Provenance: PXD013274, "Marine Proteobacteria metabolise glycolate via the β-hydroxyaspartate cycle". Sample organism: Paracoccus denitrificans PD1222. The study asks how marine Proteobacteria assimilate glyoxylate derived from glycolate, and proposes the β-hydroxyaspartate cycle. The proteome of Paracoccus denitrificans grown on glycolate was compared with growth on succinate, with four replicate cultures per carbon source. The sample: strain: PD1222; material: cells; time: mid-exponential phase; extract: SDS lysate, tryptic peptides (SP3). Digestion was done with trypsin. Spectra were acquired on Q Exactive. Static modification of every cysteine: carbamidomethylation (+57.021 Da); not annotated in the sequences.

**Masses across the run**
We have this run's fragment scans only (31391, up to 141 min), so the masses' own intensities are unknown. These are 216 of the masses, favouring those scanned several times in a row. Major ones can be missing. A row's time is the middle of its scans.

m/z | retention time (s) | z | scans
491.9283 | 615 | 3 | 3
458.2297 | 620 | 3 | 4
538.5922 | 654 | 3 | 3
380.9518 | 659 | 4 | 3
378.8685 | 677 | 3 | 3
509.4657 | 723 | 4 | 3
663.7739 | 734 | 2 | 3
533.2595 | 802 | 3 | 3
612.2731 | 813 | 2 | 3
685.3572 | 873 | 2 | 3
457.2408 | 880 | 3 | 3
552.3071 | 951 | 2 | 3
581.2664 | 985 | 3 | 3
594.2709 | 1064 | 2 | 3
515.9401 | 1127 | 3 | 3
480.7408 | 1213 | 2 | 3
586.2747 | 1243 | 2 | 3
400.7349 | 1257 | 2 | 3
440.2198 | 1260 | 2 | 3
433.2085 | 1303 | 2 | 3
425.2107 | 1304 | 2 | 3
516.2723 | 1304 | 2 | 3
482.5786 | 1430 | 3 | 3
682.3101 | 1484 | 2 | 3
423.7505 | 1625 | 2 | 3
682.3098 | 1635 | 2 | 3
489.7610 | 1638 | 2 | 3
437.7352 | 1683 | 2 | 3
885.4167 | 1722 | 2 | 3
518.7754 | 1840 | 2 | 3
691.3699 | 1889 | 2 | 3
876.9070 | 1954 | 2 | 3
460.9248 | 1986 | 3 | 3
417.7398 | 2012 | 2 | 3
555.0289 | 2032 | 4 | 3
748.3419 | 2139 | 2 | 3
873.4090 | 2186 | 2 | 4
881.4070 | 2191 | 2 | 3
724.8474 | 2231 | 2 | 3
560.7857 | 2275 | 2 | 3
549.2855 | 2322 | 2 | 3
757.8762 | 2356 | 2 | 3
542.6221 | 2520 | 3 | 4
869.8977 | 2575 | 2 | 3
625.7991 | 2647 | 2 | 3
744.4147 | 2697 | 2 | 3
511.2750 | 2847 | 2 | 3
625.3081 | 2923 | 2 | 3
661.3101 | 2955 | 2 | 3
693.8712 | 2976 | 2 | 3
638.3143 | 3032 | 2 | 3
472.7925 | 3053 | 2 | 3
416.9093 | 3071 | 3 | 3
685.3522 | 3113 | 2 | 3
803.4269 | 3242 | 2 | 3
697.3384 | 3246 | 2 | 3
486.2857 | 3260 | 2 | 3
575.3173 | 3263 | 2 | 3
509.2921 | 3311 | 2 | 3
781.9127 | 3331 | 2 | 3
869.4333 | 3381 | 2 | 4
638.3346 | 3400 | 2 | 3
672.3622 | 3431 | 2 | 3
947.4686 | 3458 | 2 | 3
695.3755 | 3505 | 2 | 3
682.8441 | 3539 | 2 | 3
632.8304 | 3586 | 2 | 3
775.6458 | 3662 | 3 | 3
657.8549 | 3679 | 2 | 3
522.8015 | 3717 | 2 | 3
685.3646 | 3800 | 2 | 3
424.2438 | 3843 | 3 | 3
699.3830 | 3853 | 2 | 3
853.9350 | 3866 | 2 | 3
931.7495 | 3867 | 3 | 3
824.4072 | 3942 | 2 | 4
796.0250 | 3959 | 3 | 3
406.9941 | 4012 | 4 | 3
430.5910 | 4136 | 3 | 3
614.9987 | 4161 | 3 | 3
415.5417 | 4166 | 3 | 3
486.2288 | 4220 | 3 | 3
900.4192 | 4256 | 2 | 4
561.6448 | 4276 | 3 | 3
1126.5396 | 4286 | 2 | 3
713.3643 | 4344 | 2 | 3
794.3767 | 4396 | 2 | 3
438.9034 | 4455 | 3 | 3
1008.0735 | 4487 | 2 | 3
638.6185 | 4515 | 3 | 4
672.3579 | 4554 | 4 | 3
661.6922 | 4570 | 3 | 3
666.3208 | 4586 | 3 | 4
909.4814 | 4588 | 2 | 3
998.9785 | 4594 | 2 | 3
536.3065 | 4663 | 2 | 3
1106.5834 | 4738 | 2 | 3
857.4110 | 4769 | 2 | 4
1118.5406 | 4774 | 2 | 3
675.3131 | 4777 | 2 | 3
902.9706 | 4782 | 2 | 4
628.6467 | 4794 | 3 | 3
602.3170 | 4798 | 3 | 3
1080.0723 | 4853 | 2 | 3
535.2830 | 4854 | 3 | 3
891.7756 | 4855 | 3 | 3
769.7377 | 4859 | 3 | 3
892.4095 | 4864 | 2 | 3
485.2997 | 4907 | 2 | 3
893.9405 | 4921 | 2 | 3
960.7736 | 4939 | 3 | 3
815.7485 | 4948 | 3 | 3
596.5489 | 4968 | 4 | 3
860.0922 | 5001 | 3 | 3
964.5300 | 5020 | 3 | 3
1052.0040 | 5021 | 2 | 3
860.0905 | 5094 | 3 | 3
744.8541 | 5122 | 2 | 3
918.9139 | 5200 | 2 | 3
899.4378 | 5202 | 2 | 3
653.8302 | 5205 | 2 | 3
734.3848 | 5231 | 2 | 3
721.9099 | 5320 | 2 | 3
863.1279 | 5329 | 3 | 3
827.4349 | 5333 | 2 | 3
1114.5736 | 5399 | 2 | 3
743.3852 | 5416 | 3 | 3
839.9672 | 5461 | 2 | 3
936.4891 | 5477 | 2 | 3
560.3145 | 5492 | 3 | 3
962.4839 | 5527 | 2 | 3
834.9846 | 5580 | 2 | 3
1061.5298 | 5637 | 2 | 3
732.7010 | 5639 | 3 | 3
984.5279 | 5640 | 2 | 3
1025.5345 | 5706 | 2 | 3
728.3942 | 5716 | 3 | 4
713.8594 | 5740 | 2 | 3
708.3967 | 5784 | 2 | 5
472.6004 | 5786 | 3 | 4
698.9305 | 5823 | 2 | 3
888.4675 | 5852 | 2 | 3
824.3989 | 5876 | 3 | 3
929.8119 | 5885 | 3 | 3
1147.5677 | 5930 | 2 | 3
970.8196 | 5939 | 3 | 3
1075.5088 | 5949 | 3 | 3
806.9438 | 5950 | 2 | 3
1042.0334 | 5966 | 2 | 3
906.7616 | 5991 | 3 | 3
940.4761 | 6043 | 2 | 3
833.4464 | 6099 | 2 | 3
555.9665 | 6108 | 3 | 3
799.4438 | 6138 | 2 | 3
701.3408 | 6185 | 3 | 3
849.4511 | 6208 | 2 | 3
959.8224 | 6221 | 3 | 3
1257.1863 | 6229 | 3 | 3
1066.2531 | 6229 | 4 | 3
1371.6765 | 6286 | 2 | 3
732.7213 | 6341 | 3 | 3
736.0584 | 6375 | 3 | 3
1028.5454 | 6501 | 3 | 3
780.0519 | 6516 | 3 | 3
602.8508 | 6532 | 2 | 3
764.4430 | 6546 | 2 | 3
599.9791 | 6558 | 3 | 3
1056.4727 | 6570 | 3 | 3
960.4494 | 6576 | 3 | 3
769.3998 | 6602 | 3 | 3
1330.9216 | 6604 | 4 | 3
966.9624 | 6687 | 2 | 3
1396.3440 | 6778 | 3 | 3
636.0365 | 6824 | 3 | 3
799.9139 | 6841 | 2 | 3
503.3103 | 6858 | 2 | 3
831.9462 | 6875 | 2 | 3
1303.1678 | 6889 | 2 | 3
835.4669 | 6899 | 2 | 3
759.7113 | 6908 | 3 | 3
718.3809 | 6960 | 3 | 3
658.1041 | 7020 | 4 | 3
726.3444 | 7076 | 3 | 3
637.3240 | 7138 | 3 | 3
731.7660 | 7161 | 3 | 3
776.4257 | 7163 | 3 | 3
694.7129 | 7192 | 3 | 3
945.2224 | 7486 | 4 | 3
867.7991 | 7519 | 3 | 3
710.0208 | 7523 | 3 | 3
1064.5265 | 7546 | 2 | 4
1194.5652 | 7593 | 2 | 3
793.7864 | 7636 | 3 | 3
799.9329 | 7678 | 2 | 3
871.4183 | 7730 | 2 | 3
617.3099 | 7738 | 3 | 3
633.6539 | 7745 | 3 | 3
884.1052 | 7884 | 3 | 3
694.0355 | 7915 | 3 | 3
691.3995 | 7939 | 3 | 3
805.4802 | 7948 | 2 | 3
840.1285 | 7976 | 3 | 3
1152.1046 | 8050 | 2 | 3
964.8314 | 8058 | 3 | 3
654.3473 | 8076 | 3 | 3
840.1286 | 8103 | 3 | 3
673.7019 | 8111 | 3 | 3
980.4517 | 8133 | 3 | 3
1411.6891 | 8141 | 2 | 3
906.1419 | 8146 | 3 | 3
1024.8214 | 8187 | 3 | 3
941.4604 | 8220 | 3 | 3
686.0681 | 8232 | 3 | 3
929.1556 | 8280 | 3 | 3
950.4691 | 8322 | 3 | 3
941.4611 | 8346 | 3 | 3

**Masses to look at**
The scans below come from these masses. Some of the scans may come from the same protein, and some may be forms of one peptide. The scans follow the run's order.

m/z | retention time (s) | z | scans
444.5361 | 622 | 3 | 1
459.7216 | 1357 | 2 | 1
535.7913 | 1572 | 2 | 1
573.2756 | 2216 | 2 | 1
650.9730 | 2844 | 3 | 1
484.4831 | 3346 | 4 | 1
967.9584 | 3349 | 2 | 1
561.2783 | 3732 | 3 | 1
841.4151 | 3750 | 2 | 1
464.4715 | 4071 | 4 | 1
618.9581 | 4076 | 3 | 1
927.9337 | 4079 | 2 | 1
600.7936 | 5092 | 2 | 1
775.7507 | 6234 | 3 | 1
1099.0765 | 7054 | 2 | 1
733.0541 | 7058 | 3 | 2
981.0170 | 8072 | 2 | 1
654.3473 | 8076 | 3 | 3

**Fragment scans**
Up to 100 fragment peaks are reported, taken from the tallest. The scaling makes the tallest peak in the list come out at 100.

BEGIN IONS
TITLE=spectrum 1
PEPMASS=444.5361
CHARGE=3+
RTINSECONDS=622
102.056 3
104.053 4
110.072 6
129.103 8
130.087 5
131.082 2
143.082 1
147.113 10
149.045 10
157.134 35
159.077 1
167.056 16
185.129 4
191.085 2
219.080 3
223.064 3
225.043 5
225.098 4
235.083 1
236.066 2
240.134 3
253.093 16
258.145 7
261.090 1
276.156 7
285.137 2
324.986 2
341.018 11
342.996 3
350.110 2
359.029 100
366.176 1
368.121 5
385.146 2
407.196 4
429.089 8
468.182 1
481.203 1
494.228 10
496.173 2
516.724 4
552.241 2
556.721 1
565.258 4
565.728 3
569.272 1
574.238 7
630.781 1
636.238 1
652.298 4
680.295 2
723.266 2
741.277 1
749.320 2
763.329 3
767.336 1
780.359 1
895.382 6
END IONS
Marked peaks: {"147.113": "y1 +K", "276.156": "y2 +E", "407.196": "y3 +M", "494.228": "y4 +S", "652.298": "y6 +SA", "780.359": "y7 +Q", "895.382": "y8 +D", "516.724": "y9(2+) +H", "574.238": "y10(2+) +D", "630.781": "y11(2+) +I", "185.129": "b2 +AI", "552.241": "b5 +DHD", "680.295": "b6 +Q", "767.336": "b7 +S", "129.103": "y1-H2O", "130.087": "y1-NH3", "258.145": "y2-H2O", "763.329": "y7-NH3", "565.728": "y10-NH3(2+)", "749.320": "b7-H2O", "157.134": "a2", "366.176": "internal IDH", "368.121": "internal DHD", "468.182": "internal HDQS", "481.203": "internal IDHD", "102.056": "immonium E", "104.053": "immonium M", "110.072": "immonium H"}
Assignment: AIDHDQSASMEK (near certain)

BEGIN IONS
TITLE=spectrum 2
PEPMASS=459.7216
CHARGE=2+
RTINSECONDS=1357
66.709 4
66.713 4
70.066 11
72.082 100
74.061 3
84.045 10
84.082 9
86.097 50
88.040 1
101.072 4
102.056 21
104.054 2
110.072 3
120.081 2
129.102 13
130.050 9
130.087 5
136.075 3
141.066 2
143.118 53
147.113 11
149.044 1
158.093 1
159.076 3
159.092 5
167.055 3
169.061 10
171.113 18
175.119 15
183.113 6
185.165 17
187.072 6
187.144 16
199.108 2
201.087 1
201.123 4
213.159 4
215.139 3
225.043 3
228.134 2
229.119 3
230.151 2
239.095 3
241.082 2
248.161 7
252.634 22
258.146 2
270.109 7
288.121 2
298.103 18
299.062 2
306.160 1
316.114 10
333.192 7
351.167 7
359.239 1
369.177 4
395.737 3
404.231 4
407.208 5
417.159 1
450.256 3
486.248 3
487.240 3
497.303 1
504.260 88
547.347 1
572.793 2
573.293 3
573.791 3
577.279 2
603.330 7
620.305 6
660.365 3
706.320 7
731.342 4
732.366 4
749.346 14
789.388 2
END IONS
Marked peaks: {"175.119": "y1 +R", "306.160": "y2 +M", "407.208": "y3 +T", "504.260": "y4 +P", "252.634": "y4(2+)", "603.330": "y5 +V", "732.366": "y6 +E", "789.388": "y7 +G", "187.072": "b2 +EG", "316.114": "b3 +E", "158.093": "y1-NH3", "486.248": "y4-H2O", "169.061": "b2-H2O", "298.103": "b3-H2O", "102.056": "a1", "159.076": "a2", "288.121": "a3", "171.113": "internal PT-CO", "199.108": "internal PT", "201.123": "internal EV-CO", "229.119": "internal EV", "70.066": "immonium P", "72.082": "immonium V", "74.061": "immonium T", "84.045": "immonium E-H2O", "104.054": "immonium M"}
Assignment: EGEVPTMR (near certain)

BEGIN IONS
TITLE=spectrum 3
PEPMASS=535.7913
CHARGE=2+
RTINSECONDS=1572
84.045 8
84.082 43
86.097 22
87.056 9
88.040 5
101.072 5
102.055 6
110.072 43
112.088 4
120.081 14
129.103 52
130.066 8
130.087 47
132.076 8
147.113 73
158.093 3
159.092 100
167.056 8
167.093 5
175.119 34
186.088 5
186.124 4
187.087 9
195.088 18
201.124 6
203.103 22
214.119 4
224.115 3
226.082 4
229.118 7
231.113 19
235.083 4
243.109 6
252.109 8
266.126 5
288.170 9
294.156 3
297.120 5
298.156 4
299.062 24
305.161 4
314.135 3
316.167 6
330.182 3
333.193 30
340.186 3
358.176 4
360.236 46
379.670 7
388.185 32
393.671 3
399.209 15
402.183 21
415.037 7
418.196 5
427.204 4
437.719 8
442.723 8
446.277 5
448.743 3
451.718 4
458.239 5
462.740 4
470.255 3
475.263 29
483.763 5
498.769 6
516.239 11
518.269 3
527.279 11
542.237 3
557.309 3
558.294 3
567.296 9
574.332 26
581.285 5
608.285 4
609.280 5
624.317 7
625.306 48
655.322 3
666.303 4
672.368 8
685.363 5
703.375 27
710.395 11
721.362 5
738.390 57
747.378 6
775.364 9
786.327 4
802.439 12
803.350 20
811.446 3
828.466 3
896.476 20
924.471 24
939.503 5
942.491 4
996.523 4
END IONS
Marked peaks: {"147.113": "y1 +K", "333.193": "y2 +W", "446.277": "y3 +L", "672.368": "y5 +PE", "828.466": "y6 +R", "243.109": "b2 +NQ", "399.209": "b3 +R", "625.306": "b5 +PE", "738.390": "b6 +L", "924.471": "b7 +W", "462.740": "b7(2+)", "129.103": "y1-H2O", "130.087": "y1-NH3", "316.167": "y2-NH3", "557.309": "y4-H2O", "558.294": "y4-NH3", "811.446": "y6-NH3", "939.503": "y7-NH3", "470.255": "y7-NH3(2+)", "226.082": "b2-NH3", "608.285": "b5-NH3", "721.362": "b6-NH3", "87.056": "a1", "710.395": "a6", "896.476": "a7", "527.279": "precursor-NH3(2+)", "340.186": "internal PEL", "84.045": "immonium E-H2O", "84.082": "immonium K-NH3", "86.097": "immonium L/I", "101.072": "immonium Q", "102.055": "immonium E", "112.088": "immonium R-NH3", "159.092": "immonium W"}
Assignment: NQRPELWK (near certain)

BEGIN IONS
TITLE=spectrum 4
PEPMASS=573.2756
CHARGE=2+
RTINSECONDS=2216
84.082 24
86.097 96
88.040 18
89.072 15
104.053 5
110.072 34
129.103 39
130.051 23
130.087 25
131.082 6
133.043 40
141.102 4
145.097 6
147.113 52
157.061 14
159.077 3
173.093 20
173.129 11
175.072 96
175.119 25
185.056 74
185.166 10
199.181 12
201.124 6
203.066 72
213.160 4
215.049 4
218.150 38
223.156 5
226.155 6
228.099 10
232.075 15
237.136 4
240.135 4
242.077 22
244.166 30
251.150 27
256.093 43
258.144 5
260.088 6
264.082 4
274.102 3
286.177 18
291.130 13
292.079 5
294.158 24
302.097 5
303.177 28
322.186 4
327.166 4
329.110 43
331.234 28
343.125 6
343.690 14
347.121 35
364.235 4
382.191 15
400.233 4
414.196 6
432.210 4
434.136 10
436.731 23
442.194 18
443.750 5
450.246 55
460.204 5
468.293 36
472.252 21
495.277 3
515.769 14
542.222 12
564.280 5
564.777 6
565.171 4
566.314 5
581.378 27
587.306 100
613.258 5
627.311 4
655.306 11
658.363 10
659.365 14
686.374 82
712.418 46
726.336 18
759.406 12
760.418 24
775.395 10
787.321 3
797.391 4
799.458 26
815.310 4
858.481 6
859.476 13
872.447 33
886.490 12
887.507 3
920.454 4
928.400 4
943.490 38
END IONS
Marked peaks: {"147.113": "y1 +K", "218.150": "y2 +A", "331.234": "y3 +L", "468.293": "y4 +H", "581.378": "y5 +L", "712.418": "y6 +M", "872.447": "y7 +C", "436.731": "y7(2+)", "943.490": "y8 +A", "472.252": "y8(2+)", "515.769": "y9(2+) +S", "203.066": "b2 +DS", "274.102": "b3 +A", "434.136": "b4 +C", "565.171": "b5 +M", "815.310": "b7 +LH", "928.400": "b8 +L", "129.103": "y1-H2O", "130.087": "y1-NH3", "201.124": "y2-NH3", "185.056": "b2-H2O", "256.093": "b3-H2O", "88.040": "a1", "175.072": "a2", "787.321": "a7", "564.280": "precursor-H2O(2+)", "131.082": "internal SA-CO", "159.077": "internal SA", "223.156": "internal LH-CO", "232.075": "internal AC", "251.150": "internal LH", "264.082": "internal CM-CO", "292.079": "internal CM", "322.186": "internal HLA", "364.235": "internal LHL", "382.191": "internal MLH", "495.277": "internal MLHL", "542.222": "internal CMLH", "84.082": "immonium K-NH3", "86.097": "immonium L/I", "104.053": "immonium M", "110.072": "immonium H", "133.043": "immonium C(cam)", "564.777": "precursor-H2O(2+) 13C"}
Assignment: DSACMLHLAK (near certain)

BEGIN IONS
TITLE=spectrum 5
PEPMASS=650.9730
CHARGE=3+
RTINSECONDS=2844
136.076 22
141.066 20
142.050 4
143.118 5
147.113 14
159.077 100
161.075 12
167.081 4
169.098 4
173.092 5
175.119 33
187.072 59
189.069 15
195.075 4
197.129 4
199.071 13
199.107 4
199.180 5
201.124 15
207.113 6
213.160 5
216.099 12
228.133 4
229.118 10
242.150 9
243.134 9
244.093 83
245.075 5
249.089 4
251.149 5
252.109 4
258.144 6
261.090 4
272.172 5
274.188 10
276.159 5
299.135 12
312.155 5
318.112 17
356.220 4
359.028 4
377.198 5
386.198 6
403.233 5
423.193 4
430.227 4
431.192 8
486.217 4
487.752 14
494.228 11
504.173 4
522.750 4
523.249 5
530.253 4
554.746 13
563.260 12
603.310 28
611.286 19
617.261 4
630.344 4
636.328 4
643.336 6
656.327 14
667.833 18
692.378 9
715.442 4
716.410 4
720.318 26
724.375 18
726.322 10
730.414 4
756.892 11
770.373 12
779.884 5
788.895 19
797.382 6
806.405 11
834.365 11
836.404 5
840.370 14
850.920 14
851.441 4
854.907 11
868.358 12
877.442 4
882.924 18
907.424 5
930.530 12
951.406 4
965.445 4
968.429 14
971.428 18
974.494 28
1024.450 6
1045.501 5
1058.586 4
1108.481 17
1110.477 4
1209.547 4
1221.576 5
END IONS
Marked peaks: {"147.113": "y1 +K", "276.159": "y2 +E", "423.193": "y3 +M(+15.99)", "494.228": "y4 +A", "720.318": "y6 +PE", "834.365": "y7 +N", "971.428": "y8 +H", "486.217": "y8(2+)", "1108.481": "y9 +H", "554.746": "y9(2+)", "1221.576": "y10 +I", "611.286": "y10(2+)", "667.833": "y11(2+) +I", "724.375": "y12(2+) +L", "788.895": "y13(2+) +E", "882.924": "y15(2+) +GM", "187.072": "b2 +DA", "244.093": "b3 +G", "504.173": "b5 +ME", "617.261": "b6 +L", "258.144": "y2-H2O", "430.227": "y4-CH4SO", "656.327": "y6-CH4SO", "770.373": "y7-CH4SO", "907.424": "y8-CH4SO", "522.750": "y9-CH4SO(2+)", "692.378": "y12-CH4SO(2+)", "756.892": "y13-CH4SO(2+)", "779.884": "y13-H2O(2+)", "850.920": "y15-CH4SO(2+)", "159.077": "a2", "216.099": "a3", "161.075": "internal GM-CO", "189.069": "internal GM", "243.134": "internal EL", "251.149": "internal IH", "252.109": "internal HN", "261.090": "internal ME", "318.112": "internal GME", "356.220": "internal ELI", "523.249": "y9-CH4SO(2+) 13C"}
Assignment: DAGMELIIHHNPEAM(+15.99)EK (near certain)

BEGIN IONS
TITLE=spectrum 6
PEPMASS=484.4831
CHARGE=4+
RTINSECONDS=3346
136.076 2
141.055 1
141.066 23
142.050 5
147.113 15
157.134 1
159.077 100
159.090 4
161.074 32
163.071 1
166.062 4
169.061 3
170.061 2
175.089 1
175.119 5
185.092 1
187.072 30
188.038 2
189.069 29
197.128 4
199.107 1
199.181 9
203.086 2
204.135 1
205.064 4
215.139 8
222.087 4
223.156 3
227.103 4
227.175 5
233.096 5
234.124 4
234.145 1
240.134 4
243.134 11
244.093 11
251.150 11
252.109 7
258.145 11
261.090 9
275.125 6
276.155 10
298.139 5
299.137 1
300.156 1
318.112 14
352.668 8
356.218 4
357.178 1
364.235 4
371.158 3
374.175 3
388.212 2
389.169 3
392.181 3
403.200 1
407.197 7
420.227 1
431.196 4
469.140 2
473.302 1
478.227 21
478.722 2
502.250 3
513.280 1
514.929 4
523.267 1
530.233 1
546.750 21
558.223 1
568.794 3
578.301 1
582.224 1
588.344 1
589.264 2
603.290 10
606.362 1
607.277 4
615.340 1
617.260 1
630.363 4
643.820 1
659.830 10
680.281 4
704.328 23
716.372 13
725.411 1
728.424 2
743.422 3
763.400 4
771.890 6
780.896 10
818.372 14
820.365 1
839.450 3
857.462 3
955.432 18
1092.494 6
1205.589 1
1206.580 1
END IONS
Against scan 5, this peptide measures about 15.99 Da lighter. Recurring here: scan 5's b2, b3, b6, y1 and y2. Moved by the same mass: scan 5's y3 to 407.197, y6 to 704.328, y7 to 818.372, y8 to 955.432, y9 to 1092.494.
Marked peaks: {"147.113": "y1 +K", "276.155": "y2 +E", "407.197": "y3 +M", "607.277": "y5 +EA", "704.328": "y6 +P", "352.668": "y6(2+)", "818.372": "y7 +N", "955.432": "y8 +H", "1092.494": "y9 +H", "546.750": "y9(2+)", "603.290": "y10(2+) +I", "659.830": "y11(2+) +I", "716.372": "y12(2+) +L", "780.896": "y13(2+) +E", "187.072": "b2 +DA", "244.093": "b3 +G", "617.260": "b6 +MEL", "258.145": "y2-H2O", "589.264": "y5-H2O", "771.890": "y13-H2O(2+)", "169.061": "b2-H2O", "159.077": "a2", "161.074": "internal GM-CO", "175.089": "internal AM-CO", "189.069": "internal GM", "199.107": "internal PE-CO", "199.181": "internal LI-CO", "203.086": "internal AM", "215.139": "internal EL-CO", "223.156": "internal IH-CO", "227.103": "internal PE", "227.175": "internal LI", "233.096": "internal ME-CO", "243.134": "internal EL", "251.150": "internal IH", "252.109": "internal HN", "261.090": "internal ME", "275.125": "internal HH", "298.139": "internal PEA", "318.112": "internal GME", "356.218": "internal ELI", "364.235": "internal IIH", "374.175": "internal MEL", "388.212": "internal IHH", "389.169": "internal HHN", "431.196": "internal GMEL", "502.250": "internal IHHN", "558.223": "internal PEAME"}
Assignment: DAGMELIIHHNPEAMEK (near certain)

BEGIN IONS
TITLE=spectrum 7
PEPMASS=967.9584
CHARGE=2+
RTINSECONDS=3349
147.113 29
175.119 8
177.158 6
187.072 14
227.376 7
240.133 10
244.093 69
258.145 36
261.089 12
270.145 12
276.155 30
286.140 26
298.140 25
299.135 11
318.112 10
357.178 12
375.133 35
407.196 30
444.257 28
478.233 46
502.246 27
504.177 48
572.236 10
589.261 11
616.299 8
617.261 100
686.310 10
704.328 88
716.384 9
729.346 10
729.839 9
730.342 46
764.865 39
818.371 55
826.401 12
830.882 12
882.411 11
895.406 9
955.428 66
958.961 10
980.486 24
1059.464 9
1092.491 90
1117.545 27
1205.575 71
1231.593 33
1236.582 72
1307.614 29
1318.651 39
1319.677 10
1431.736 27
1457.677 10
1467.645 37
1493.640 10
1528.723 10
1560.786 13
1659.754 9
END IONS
The same neutral mass as scan 6, in a different charge state and at about the same time. The peaks in common include scan 6's b6, y1, y2, y3, y6, y7, y8 and y9.
Marked peaks: {"147.113": "y1 +K", "276.155": "y2 +E", "407.196": "y3 +M", "478.233": "y4 +A", "704.328": "y6 +PE", "818.371": "y7 +N", "955.428": "y8 +H", "1092.491": "y9 +H", "1205.575": "y10 +I", "1318.651": "y11 +I", "1431.736": "y12 +L", "1560.786": "y13 +E", "187.072": "b2 +DA", "244.093": "b3 +G", "375.133": "b4 +M", "504.177": "b5 +E", "617.261": "b6 +L", "730.342": "b7 +I", "980.486": "b9 +IH", "1117.545": "b10 +H", "1231.593": "b11 +N", "616.299": "b11(2+)", "1457.677": "b13 +PE", "729.346": "b13(2+)", "1528.723": "b14 +A", "764.865": "b14(2+)", "1659.754": "b15 +M", "258.145": "y2-H2O", "589.261": "y5-H2O", "686.310": "y6-H2O", "958.961": "precursor-H2O(2+)", "261.089": "internal ME", "298.140": "internal PEA", "318.112": "internal GME"}
Assignment: DAGMELIIHHNPEAMEK (near certain)

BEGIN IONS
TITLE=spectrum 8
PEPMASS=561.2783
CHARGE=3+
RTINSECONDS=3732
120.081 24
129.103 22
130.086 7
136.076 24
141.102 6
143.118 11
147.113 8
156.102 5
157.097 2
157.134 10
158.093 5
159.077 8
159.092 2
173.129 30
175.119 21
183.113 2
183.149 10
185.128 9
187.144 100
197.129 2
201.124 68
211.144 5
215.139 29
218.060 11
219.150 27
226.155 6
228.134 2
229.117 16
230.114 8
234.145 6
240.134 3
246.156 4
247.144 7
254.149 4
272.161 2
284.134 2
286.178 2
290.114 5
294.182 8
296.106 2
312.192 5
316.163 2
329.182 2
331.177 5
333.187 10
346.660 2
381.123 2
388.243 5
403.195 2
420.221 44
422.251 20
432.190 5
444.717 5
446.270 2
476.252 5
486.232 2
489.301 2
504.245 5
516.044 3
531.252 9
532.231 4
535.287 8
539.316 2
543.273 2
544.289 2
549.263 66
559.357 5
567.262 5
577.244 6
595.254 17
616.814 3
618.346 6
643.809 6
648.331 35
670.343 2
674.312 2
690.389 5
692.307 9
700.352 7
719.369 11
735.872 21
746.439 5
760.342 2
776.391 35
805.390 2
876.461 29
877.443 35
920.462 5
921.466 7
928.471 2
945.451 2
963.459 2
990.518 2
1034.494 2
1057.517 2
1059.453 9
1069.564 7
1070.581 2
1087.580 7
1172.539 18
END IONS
Marked peaks: {"175.119": "y1 +R", "246.156": "y2 +A", "333.187": "y3 +S", "420.221": "y4 +S", "549.263": "y5 +E", "648.331": "y6 +V", "719.369": "y7 +A", "776.391": "y8 +G", "877.443": "y9 +T", "990.518": "y10 +L", "1087.580": "y11 +P", "544.289": "y11(2+)", "215.139": "b2 +TL", "272.161": "b3 +G", "432.190": "b4 +C", "595.254": "b5 +Y", "692.307": "b6 +P", "805.390": "b7 +L", "963.459": "b9 +TG", "1034.494": "b10 +A", "158.093": "y1-NH3", "316.163": "y3-NH3", "403.195": "y4-NH3", "531.252": "y5-H2O", "532.231": "y5-NH3", "1069.564": "y11-H2O", "535.287": "y11-H2O(2+)", "616.814": "y12-H2O(2+)", "197.129": "b2-H2O", "254.149": "b3-H2O", "577.244": "b5-H2O", "945.451": "b9-H2O", "187.144": "a2", "567.262": "a5", "159.077": "internal TG", "183.149": "internal PL-CO", "201.124": "internal VE-CO", "211.144": "internal PL", "218.060": "internal GC", "228.134": "internal GAV", "229.117": "internal VE", "230.114": "internal TGA", "294.182": "internal PLT-H2O", "312.192": "internal PLT", "329.182": "internal TGAV", "381.123": "internal GCY", "539.316": "internal PLTGAV", "136.076": "immonium Y"}
Assignment: TLGCYPLTGAVESSAR (near certain)

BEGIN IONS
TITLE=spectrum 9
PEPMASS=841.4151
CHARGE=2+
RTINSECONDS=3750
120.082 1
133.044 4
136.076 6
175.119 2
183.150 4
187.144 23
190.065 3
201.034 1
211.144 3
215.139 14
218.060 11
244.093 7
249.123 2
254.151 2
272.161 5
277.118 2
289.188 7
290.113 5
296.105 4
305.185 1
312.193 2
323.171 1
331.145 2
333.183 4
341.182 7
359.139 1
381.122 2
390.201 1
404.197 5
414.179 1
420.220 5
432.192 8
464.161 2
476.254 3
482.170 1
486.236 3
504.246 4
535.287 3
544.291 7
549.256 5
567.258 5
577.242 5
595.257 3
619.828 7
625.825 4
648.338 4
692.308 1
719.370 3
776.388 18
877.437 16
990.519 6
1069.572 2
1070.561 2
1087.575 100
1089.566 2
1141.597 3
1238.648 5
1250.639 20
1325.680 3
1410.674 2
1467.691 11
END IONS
The same neutral mass as scan 8, at another charge and at about the same time. Recurring here: that scan's y4, y6, y7, y8, y9, y10, y11 and y11(2+).
Marked peaks: {"175.119": "y1 +R", "420.220": "y4 +SSA", "648.338": "y6 +VE", "719.370": "y7 +A", "776.388": "y8 +G", "877.437": "y9 +T", "990.519": "y10 +L", "1087.575": "y11 +P", "544.291": "y11(2+)", "1250.639": "y12 +Y", "625.825": "y12(2+)", "1410.674": "y13 +C", "1467.691": "y14 +G", "215.139": "b2 +TL", "272.161": "b3 +G", "432.192": "b4 +C", "595.257": "b5 +Y", "692.308": "b6 +P", "1069.572": "y11-H2O", "535.287": "y11-H2O(2+)", "254.151": "b3-H2O", "414.179": "b4-H2O", "577.242": "b5-H2O", "187.144": "a2", "404.197": "a4", "567.258": "a5", "183.150": "internal PL-CO", "190.065": "internal GC-CO", "211.144": "internal PL", "218.060": "internal GC", "312.193": "internal PLT", "331.145": "internal LGC", "381.122": "internal GCY", "133.044": "immonium C(cam)", "136.076": "immonium Y"}
Assignment: TLGCYPLTGAVESSAR (near certain)

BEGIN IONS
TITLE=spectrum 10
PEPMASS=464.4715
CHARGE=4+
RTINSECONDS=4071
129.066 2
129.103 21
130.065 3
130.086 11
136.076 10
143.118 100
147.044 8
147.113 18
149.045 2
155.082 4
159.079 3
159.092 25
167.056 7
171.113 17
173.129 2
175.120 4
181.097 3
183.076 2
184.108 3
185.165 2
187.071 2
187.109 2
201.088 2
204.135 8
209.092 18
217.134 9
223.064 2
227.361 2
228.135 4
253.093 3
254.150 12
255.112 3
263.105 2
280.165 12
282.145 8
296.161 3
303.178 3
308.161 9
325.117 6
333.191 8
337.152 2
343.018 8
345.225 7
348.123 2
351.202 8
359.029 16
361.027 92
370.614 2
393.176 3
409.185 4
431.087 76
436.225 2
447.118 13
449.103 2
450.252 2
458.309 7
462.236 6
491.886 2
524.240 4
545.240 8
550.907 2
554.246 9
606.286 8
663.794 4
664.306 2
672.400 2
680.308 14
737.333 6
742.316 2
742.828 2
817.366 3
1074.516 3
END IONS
Marked peaks: {"147.113": "y1 +K", "333.191": "y2 +W", "680.308": "y5 +TDM", "817.366": "y6 +H", "409.185": "y6(2+)", "1074.516": "y9 +GSL", "606.286": "y10(2+) +H", "663.794": "y11(2+) +D", "737.333": "y12(2+) +F", "491.886": "y12(3+)", "524.240": "y13(3+) +P", "171.113": "b2 +GI", "129.103": "y1-H2O", "130.086": "y1-NH3", "143.118": "a2", "348.123": "internal TDM", "159.092": "immonium W"}
Assignment: GINPFDHGSLHTDMWK (near certain)

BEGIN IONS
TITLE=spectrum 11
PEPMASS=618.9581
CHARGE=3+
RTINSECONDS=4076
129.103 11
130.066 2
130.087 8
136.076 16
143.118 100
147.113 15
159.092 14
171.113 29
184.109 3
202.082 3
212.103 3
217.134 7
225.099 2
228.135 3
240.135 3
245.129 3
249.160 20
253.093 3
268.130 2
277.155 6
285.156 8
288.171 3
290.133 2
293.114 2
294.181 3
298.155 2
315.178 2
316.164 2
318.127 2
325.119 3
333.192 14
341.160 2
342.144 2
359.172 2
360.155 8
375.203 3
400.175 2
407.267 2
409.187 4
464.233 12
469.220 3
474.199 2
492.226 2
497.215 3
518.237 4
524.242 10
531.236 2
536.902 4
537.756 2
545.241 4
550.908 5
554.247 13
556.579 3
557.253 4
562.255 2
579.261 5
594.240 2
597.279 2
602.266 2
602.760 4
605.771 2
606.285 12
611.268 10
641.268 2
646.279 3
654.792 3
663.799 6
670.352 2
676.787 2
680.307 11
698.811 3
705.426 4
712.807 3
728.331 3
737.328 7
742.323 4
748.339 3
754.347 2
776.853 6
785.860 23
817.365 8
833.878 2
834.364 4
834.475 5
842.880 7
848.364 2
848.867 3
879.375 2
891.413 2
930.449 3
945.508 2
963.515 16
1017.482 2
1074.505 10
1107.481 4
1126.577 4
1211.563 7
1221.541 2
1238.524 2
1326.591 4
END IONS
The same neutral mass as scan 10, at another charge and at about the same time. The peaks in common include scan 10's y5, y6, y6(2+), y9, y10(2+), y11(2+), y12(2+) and y13(3+).
Marked peaks: {"147.113": "y1 +K", "333.192": "y2 +W", "464.233": "y3 +M", "579.261": "y4 +D", "290.133": "y4(2+)", "680.307": "y5 +T", "817.365": "y6 +H", "409.187": "y6(2+)", "930.449": "y7 +L", "1017.482": "y8 +S", "1074.505": "y9 +G", "537.756": "y9(2+)", "1211.563": "y10 +H", "606.285": "y10(2+)", "1326.591": "y11 +D", "663.799": "y11(2+)", "737.328": "y12(2+) +F", "785.860": "y13(2+) +P", "524.242": "y13(3+)", "842.880": "y14(2+) +N", "562.255": "y14(3+)", "171.113": "b2 +GI", "285.156": "b3 +N", "129.103": "y1-H2O", "130.087": "y1-NH3", "316.164": "y2-NH3", "597.279": "y10-H2O(2+)", "654.792": "y11-H2O(2+)", "728.331": "y12-H2O(2+)", "776.853": "y13-H2O(2+)", "833.878": "y14-H2O(2+)", "834.364": "y14-NH3(2+)", "268.130": "b3-NH3", "143.118": "a2", "184.109": "internal NP-CO", "212.103": "internal NP", "217.134": "internal PF-CO", "225.099": "internal DH-CO", "228.135": "internal IN", "245.129": "internal PF", "253.093": "internal DH", "318.127": "internal MW", "359.172": "internal NPF", "360.155": "internal PFD", "474.199": "internal NPFD", "497.215": "internal PFDH", "641.268": "internal PFDHGS", "159.092": "immonium W"}
Assignment: GINPFDHGSLHTDMWK (near certain)

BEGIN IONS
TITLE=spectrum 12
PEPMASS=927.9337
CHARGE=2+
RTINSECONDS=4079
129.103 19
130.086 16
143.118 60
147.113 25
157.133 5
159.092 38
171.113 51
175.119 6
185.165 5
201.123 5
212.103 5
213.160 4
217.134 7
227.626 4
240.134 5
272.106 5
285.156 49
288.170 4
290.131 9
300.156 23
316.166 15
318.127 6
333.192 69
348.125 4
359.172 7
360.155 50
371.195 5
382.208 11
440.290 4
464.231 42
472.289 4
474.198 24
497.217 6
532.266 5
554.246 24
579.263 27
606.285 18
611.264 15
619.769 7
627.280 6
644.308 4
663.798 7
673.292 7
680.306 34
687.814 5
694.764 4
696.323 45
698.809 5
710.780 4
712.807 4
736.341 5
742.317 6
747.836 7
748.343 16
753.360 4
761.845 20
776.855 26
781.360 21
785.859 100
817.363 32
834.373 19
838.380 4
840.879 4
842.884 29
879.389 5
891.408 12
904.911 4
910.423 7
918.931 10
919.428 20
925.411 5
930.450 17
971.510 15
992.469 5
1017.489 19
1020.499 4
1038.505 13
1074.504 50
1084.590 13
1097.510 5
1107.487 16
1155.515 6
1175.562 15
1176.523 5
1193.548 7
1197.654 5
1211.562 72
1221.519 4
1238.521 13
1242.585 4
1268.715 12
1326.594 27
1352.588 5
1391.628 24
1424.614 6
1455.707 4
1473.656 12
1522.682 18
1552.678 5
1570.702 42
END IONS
Same neutral mass as scan 11, at another charge and at about the same time. Shared peaks include that scan's y8, y9, y10, y10(2+), y11, y11(2+), y13(2+) and y14(2+).
Marked peaks: {"147.113": "y1 +K", "333.192": "y2 +W", "464.231": "y3 +M", "579.263": "y4 +D", "680.306": "y5 +T", "817.363": "y6 +H", "930.450": "y7 +L", "1017.489": "y8 +S", "1074.504": "y9 +G", "1211.562": "y10 +H", "606.285": "y10(2+)", "1326.594": "y11 +D", "663.798": "y11(2+)", "1473.656": "y12 +F", "1570.702": "y13 +P", "785.859": "y13(2+)", "842.884": "y14(2+) +N", "171.113": "b2 +GI", "285.156": "b3 +N", "382.208": "b4 +P", "644.308": "b6 +FD", "781.360": "b7 +H", "838.380": "b8 +G", "925.411": "b9 +S", "1038.505": "b10 +L", "1175.562": "b11 +H", "1391.628": "b13 +TD", "696.323": "b13(2+)", "1522.682": "b14 +M", "761.845": "b14(2+)", "129.103": "y1-H2O", "130.086": "y1-NH3", "316.166": "y2-NH3", "1193.548": "y10-H2O", "1552.678": "y13-H2O", "776.855": "y13-H2O(2+)", "834.373": "y14-NH3(2+)", "627.280": "b6-NH3", "1020.499": "b10-H2O", "687.814": "b13-NH3(2+)", "143.118": "a2", "918.931": "precursor-H2O(2+)", "919.428": "precursor-NH3(2+)", "201.123": "internal SL", "212.103": "internal NP", "290.131": "internal MW-CO", "318.127": "internal MW", "348.125": "internal TDM", "359.172": "internal NPF", "360.155": "internal PFD", "474.198": "internal NPFD", "497.217": "internal PFDH", "159.092": "immonium W"}
Assignment: GINPFDHGSLHTDMWK (near certain)

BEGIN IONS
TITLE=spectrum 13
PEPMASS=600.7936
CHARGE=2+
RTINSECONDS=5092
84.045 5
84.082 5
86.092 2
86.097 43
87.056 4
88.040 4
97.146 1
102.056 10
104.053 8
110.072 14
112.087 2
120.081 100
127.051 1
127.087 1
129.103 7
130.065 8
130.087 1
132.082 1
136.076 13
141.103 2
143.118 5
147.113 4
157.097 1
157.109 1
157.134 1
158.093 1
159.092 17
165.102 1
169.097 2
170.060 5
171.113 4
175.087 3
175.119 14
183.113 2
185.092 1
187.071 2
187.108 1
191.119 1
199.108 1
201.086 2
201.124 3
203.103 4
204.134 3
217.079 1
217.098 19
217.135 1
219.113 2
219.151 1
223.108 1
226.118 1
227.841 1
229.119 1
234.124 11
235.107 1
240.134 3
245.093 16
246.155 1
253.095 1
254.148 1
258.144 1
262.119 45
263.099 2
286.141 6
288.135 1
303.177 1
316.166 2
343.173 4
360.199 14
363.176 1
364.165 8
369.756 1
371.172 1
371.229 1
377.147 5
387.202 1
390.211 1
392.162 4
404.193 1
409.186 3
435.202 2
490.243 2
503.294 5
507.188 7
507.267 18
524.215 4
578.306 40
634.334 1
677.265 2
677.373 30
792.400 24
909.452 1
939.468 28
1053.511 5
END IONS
Marked peaks: {"175.119": "y1 +R", "246.155": "y2 +A", "303.177": "y3 +G", "360.199": "y4 +G", "507.267": "y5 +F", "578.306": "y6 +A", "677.373": "y7 +V", "792.400": "y8 +D", "939.468": "y9 +F", "1053.511": "y10 +N", "262.119": "b2 +FN", "409.186": "b3 +F", "524.215": "b4 +D", "157.109": "y1-H2O", "158.093": "y1-NH3", "343.173": "y4-NH3", "490.243": "y5-NH3", "245.093": "b2-NH3", "392.162": "b3-NH3", "507.188": "b4-NH3", "234.124": "a2", "143.118": "internal VA-CO", "171.113": "internal VA", "191.119": "internal AF-CO", "219.113": "internal AF", "377.147": "internal NFD", "87.056": "immonium N", "88.040": "immonium D", "112.087": "immonium R-NH3", "120.081": "immonium F"}
Assignment: FNFDVAFGGAR (near certain)
Looks chimeric with: IDGLLSYESSTMLTNR (3+, m/z 600.63): b2 229.119, b3 286.141, y3 390.211, y4 503.294, y5 634.334, y8 909.452

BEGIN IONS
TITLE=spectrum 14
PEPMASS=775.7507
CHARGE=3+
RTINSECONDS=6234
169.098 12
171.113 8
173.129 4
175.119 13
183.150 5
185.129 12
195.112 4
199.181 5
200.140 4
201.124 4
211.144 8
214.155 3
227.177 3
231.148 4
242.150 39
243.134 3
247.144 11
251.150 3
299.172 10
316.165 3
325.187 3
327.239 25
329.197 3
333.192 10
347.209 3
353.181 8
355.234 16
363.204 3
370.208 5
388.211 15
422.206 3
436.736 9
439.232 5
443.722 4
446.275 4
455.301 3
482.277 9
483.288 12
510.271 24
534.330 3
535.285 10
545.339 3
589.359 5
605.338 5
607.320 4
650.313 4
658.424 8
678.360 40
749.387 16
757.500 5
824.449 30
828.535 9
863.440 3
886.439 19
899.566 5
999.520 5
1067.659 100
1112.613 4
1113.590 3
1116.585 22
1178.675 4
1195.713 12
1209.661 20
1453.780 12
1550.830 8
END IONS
Marked peaks: {"333.192": "y2 +WK", "535.285": "y4 +TT", "650.313": "y5 +D", "749.387": "y6 +V", "886.439": "y7 +H", "443.722": "y7(2+)", "999.520": "y8 +L", "1112.613": "y9 +L", "1209.661": "y10 +P", "605.338": "y10(2+)", "1453.780": "y12 +PF", "1550.830": "y13 +P", "824.449": "y14(2+) +P", "200.140": "b2 +KA", "347.209": "b3 +F", "510.271": "b4 +Y", "607.320": "b5 +P", "678.360": "b6 +A", "388.211": "b7(2+) +P", "436.736": "b8(2+) +P", "1116.585": "b10 +PF", "316.165": "y2-NH3", "329.197": "b3-H2O", "482.277": "a4", "169.098": "internal PA", "183.150": "internal PL-CO", "195.112": "internal PP", "199.181": "internal LL-CO", "211.144": "internal PL", "227.177": "internal LL", "251.150": "internal LH", "363.204": "internal PAPP", "439.232": "internal PPPF"}
Assignment: KAFYPAPPPFPLLHVDTTWK (near certain)

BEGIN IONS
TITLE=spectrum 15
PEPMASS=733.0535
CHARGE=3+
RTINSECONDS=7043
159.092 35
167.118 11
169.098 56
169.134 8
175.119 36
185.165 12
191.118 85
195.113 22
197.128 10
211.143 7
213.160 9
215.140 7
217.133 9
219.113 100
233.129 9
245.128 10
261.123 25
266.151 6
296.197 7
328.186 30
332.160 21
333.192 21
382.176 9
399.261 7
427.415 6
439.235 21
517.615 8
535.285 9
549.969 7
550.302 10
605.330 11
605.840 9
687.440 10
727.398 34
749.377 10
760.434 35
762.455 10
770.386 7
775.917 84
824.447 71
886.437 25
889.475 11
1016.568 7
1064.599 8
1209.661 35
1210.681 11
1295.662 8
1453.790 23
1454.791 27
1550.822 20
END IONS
Compared with scan 14, the neutral mass is about 128.09 Da lighter. Shared peaks include scan 14's y4, y6, y7, y10, y10(2+), y12, y13 and y14(2+). Shifted by that mass: that scan's b3 to 219.113 (b2 here), b4 to 382.176 (b3 here).
Marked peaks: {"333.192": "y2 +WK", "535.285": "y4 +TT", "749.377": "y6 +VD", "886.437": "y7 +H", "1209.661": "y10 +PLL", "605.330": "y10(2+)", "1453.790": "y12 +PF", "727.398": "y12(2+)", "1550.822": "y13 +P", "775.917": "y13(2+)", "824.447": "y14(2+) +P", "219.113": "b2 +AF", "382.176": "b3 +Y", "191.118": "a2", "167.118": "internal PP-CO", "169.098": "internal PA", "195.113": "internal PP", "211.143": "internal PL", "217.133": "internal PF-CO", "233.129": "internal YP-CO", "245.128": "internal PF", "261.123": "internal YP", "266.151": "internal PAP", "332.160": "internal YPA", "439.235": "internal PPPF", "159.092": "immonium W", "1454.791": "y12 13C"}
Assignment: AFYPAPPPFPLLHVDTTWK (near certain)

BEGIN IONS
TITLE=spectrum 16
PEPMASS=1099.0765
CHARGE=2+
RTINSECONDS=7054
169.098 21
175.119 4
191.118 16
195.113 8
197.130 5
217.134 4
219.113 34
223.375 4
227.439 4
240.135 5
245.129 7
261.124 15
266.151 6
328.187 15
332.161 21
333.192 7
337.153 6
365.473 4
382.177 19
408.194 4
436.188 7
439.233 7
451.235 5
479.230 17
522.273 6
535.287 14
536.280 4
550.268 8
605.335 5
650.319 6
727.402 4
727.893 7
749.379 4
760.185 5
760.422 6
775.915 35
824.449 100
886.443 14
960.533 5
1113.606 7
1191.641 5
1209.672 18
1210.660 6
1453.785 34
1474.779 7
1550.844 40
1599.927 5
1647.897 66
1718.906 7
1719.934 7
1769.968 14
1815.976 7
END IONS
The same neutral mass as scan 15, at another charge and at about the same time. The peaks in common include scan 15's y7, y10, y10(2+), y12, y12(2+), y13, y13(2+) and y14(2+).
Marked peaks: {"333.192": "y2 +WK", "535.287": "y4 +TT", "650.319": "y5 +D", "749.379": "y6 +V", "886.443": "y7 +H", "1209.672": "y10 +PLL", "605.335": "y10(2+)", "1453.785": "y12 +PF", "727.402": "y12(2+)", "1550.844": "y13 +P", "775.915": "y13(2+)", "1647.897": "y14 +P", "824.449": "y14(2+)", "1718.906": "y15 +A", "1815.976": "y16 +P", "219.113": "b2 +AF", "382.177": "b3 +Y", "479.230": "b4 +P", "550.268": "b5 +A", "1191.641": "y10-H2O", "191.118": "a2", "451.235": "a4", "522.273": "a5", "169.098": "internal PA", "195.113": "internal PP", "217.134": "internal PF-CO", "245.129": "internal PF", "261.124": "internal YP", "266.151": "internal PAP", "332.161": "internal YPA", "408.194": "internal FYP", "439.233": "internal PPPF"}
Assignment: AFYPAPPPFPLLHVDTTWK (near certain)

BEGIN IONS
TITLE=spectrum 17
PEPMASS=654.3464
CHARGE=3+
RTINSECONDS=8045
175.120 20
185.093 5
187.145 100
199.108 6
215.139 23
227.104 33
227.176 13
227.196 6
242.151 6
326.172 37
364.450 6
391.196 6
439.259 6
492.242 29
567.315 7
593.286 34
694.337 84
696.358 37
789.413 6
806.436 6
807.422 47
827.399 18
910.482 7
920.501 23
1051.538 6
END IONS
Marked peaks: {"175.120": "y1 +R", "391.196": "y3 +SE", "492.242": "y4 +T", "593.286": "y5 +T", "694.337": "y6 +T", "807.422": "y7 +L", "920.501": "y8 +L", "1051.538": "y9 +M", "215.139": "b2 +TL", "910.482": "b8", "789.413": "y7-H2O", "187.145": "a2", "199.108": "internal PE-CO", "227.104": "internal PE", "227.176": "internal LL", "242.151": "internal IQ", "326.172": "internal PEV", "439.259": "internal LPEV", "567.315": "internal PEVIQ", "696.358": "internal PEVIQE"}
Assignment: TLPEVIQEMLLTTTSER (near certain)

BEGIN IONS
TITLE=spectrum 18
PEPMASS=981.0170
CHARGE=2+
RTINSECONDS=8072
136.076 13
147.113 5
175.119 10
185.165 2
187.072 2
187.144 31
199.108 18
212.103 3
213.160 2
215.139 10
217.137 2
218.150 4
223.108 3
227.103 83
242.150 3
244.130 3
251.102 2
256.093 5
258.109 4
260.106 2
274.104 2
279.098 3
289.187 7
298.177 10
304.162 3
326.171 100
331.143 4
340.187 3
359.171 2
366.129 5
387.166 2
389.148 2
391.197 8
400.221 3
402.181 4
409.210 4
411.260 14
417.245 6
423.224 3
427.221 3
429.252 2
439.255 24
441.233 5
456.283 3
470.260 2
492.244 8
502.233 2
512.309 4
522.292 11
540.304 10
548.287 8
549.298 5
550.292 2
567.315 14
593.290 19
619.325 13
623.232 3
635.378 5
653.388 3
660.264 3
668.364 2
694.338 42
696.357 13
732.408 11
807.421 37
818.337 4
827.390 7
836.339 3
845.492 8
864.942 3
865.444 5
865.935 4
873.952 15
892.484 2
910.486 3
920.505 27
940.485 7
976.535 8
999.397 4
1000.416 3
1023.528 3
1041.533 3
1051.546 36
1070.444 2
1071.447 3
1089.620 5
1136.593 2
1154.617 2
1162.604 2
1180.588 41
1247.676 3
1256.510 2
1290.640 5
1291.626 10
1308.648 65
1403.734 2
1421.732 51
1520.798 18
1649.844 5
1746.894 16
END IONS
The same neutral mass as scan 17, at another charge and at about the same time. Shared peaks include scan 17's y1, y3, y4, y5, y6, y7, y8 and y9.
Marked peaks: {"175.119": "y1 +R", "304.162": "y2 +E", "391.197": "y3 +S", "492.244": "y4 +T", "593.290": "y5 +T", "694.338": "y6 +T", "807.421": "y7 +L", "920.505": "y8 +L", "1051.546": "y9 +M", "1180.588": "y10 +E", "1308.648": "y11 +Q", "1421.732": "y12 +I", "1520.798": "y13 +V", "1649.844": "y14 +E", "1746.894": "y15 +P", "873.952": "y15(2+)", "215.139": "b2 +TL", "441.233": "b4 +PE", "540.304": "b5 +V", "653.388": "b6 +I", "910.486": "b8 +QE", "1041.533": "b9 +M", "1154.617": "b10 +L", "1290.640": "y11-H2O", "1291.626": "y11-NH3", "1403.734": "y12-H2O", "864.942": "y15-H2O(2+)", "865.444": "y15-NH3(2+)", "423.224": "b4-H2O", "522.292": "b5-H2O", "635.378": "b6-H2O", "892.484": "b8-H2O", "1023.528": "b9-H2O", "1136.593": "b10-H2O", "187.144": "a2", "512.309": "a5", "185.165": "internal VI-CO", "199.108": "internal PE-CO", "213.160": "internal VI", "227.103": "internal PE", "242.150": "internal IQ", "326.171": "internal PEV", "340.187": "internal LPE", "389.148": "internal QEM", "439.255": "internal LPEV", "470.260": "internal EVIQ", "502.233": "internal IQEM", "567.315": "internal PEVIQ", "696.357": "internal PEVIQE"}
Assignment: TLPEVIQEMLLTTTSER (near certain)
Looks chimeric with: EAGFDGTSAYAGESYDASALMLLAMQAAK (3+, m/z 980.45): y1 147.113, y2 218.150, b3 258.109, y3 289.187, y4 417.245, y5 548.287, y6 619.325, y7 732.408, b9 836.339, y8 845.492, y9 976.535, b11 1070.444, y10 1089.620, b13 1256.510

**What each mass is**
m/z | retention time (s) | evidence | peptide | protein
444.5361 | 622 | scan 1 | AIDHDQSASMEK | cysD
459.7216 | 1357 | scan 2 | EGEVPTMR | cysD
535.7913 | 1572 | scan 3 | NQRPELWK | cysD
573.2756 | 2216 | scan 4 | DSACMLHLAK | cysD
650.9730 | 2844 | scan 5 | DAGMELIIHHNPEAM(+15.99)EK | cysD
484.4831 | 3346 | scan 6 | DAGMELIIHHNPEAMEK | cysD
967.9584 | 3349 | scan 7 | DAGMELIIHHNPEAMEK | cysD
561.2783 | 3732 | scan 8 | TLGCYPLTGAVESSAR | cysD
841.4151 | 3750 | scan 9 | TLGCYPLTGAVESSAR | cysD
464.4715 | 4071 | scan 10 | GINPFDHGSLHTDMWK | cysD
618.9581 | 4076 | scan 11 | GINPFDHGSLHTDMWK | cysD
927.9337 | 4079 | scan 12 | GINPFDHGSLHTDMWK | cysD
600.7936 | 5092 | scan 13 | FNFDVAFGGAR | cysD
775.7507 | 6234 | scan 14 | KAFYPAPPPFPLLHVDTTWK | cysD
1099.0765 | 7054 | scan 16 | AFYPAPPPFPLLHVDTTWK | cysD
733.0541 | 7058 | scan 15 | AFYPAPPPFPLLHVDTTWK | cysD
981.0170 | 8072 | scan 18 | TLPEVIQEMLLTTTSER | cysD
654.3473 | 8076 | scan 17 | TLPEVIQEMLLTTTSER | cysD

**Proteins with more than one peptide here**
- Scans 1, 2, 3, 4, 5, 6, 7, 8, 9, 10, 11, 12, 13, 14, 15, 16, 17 and 18: 11 peptides of Sulfate adenylyltransferase subunit 2 (cysD, A1BAB5). These scans cover residues 49-78, 92-124, 135-145, 171-178, 244-251, 257-289 and 293-304 of its 311 residues.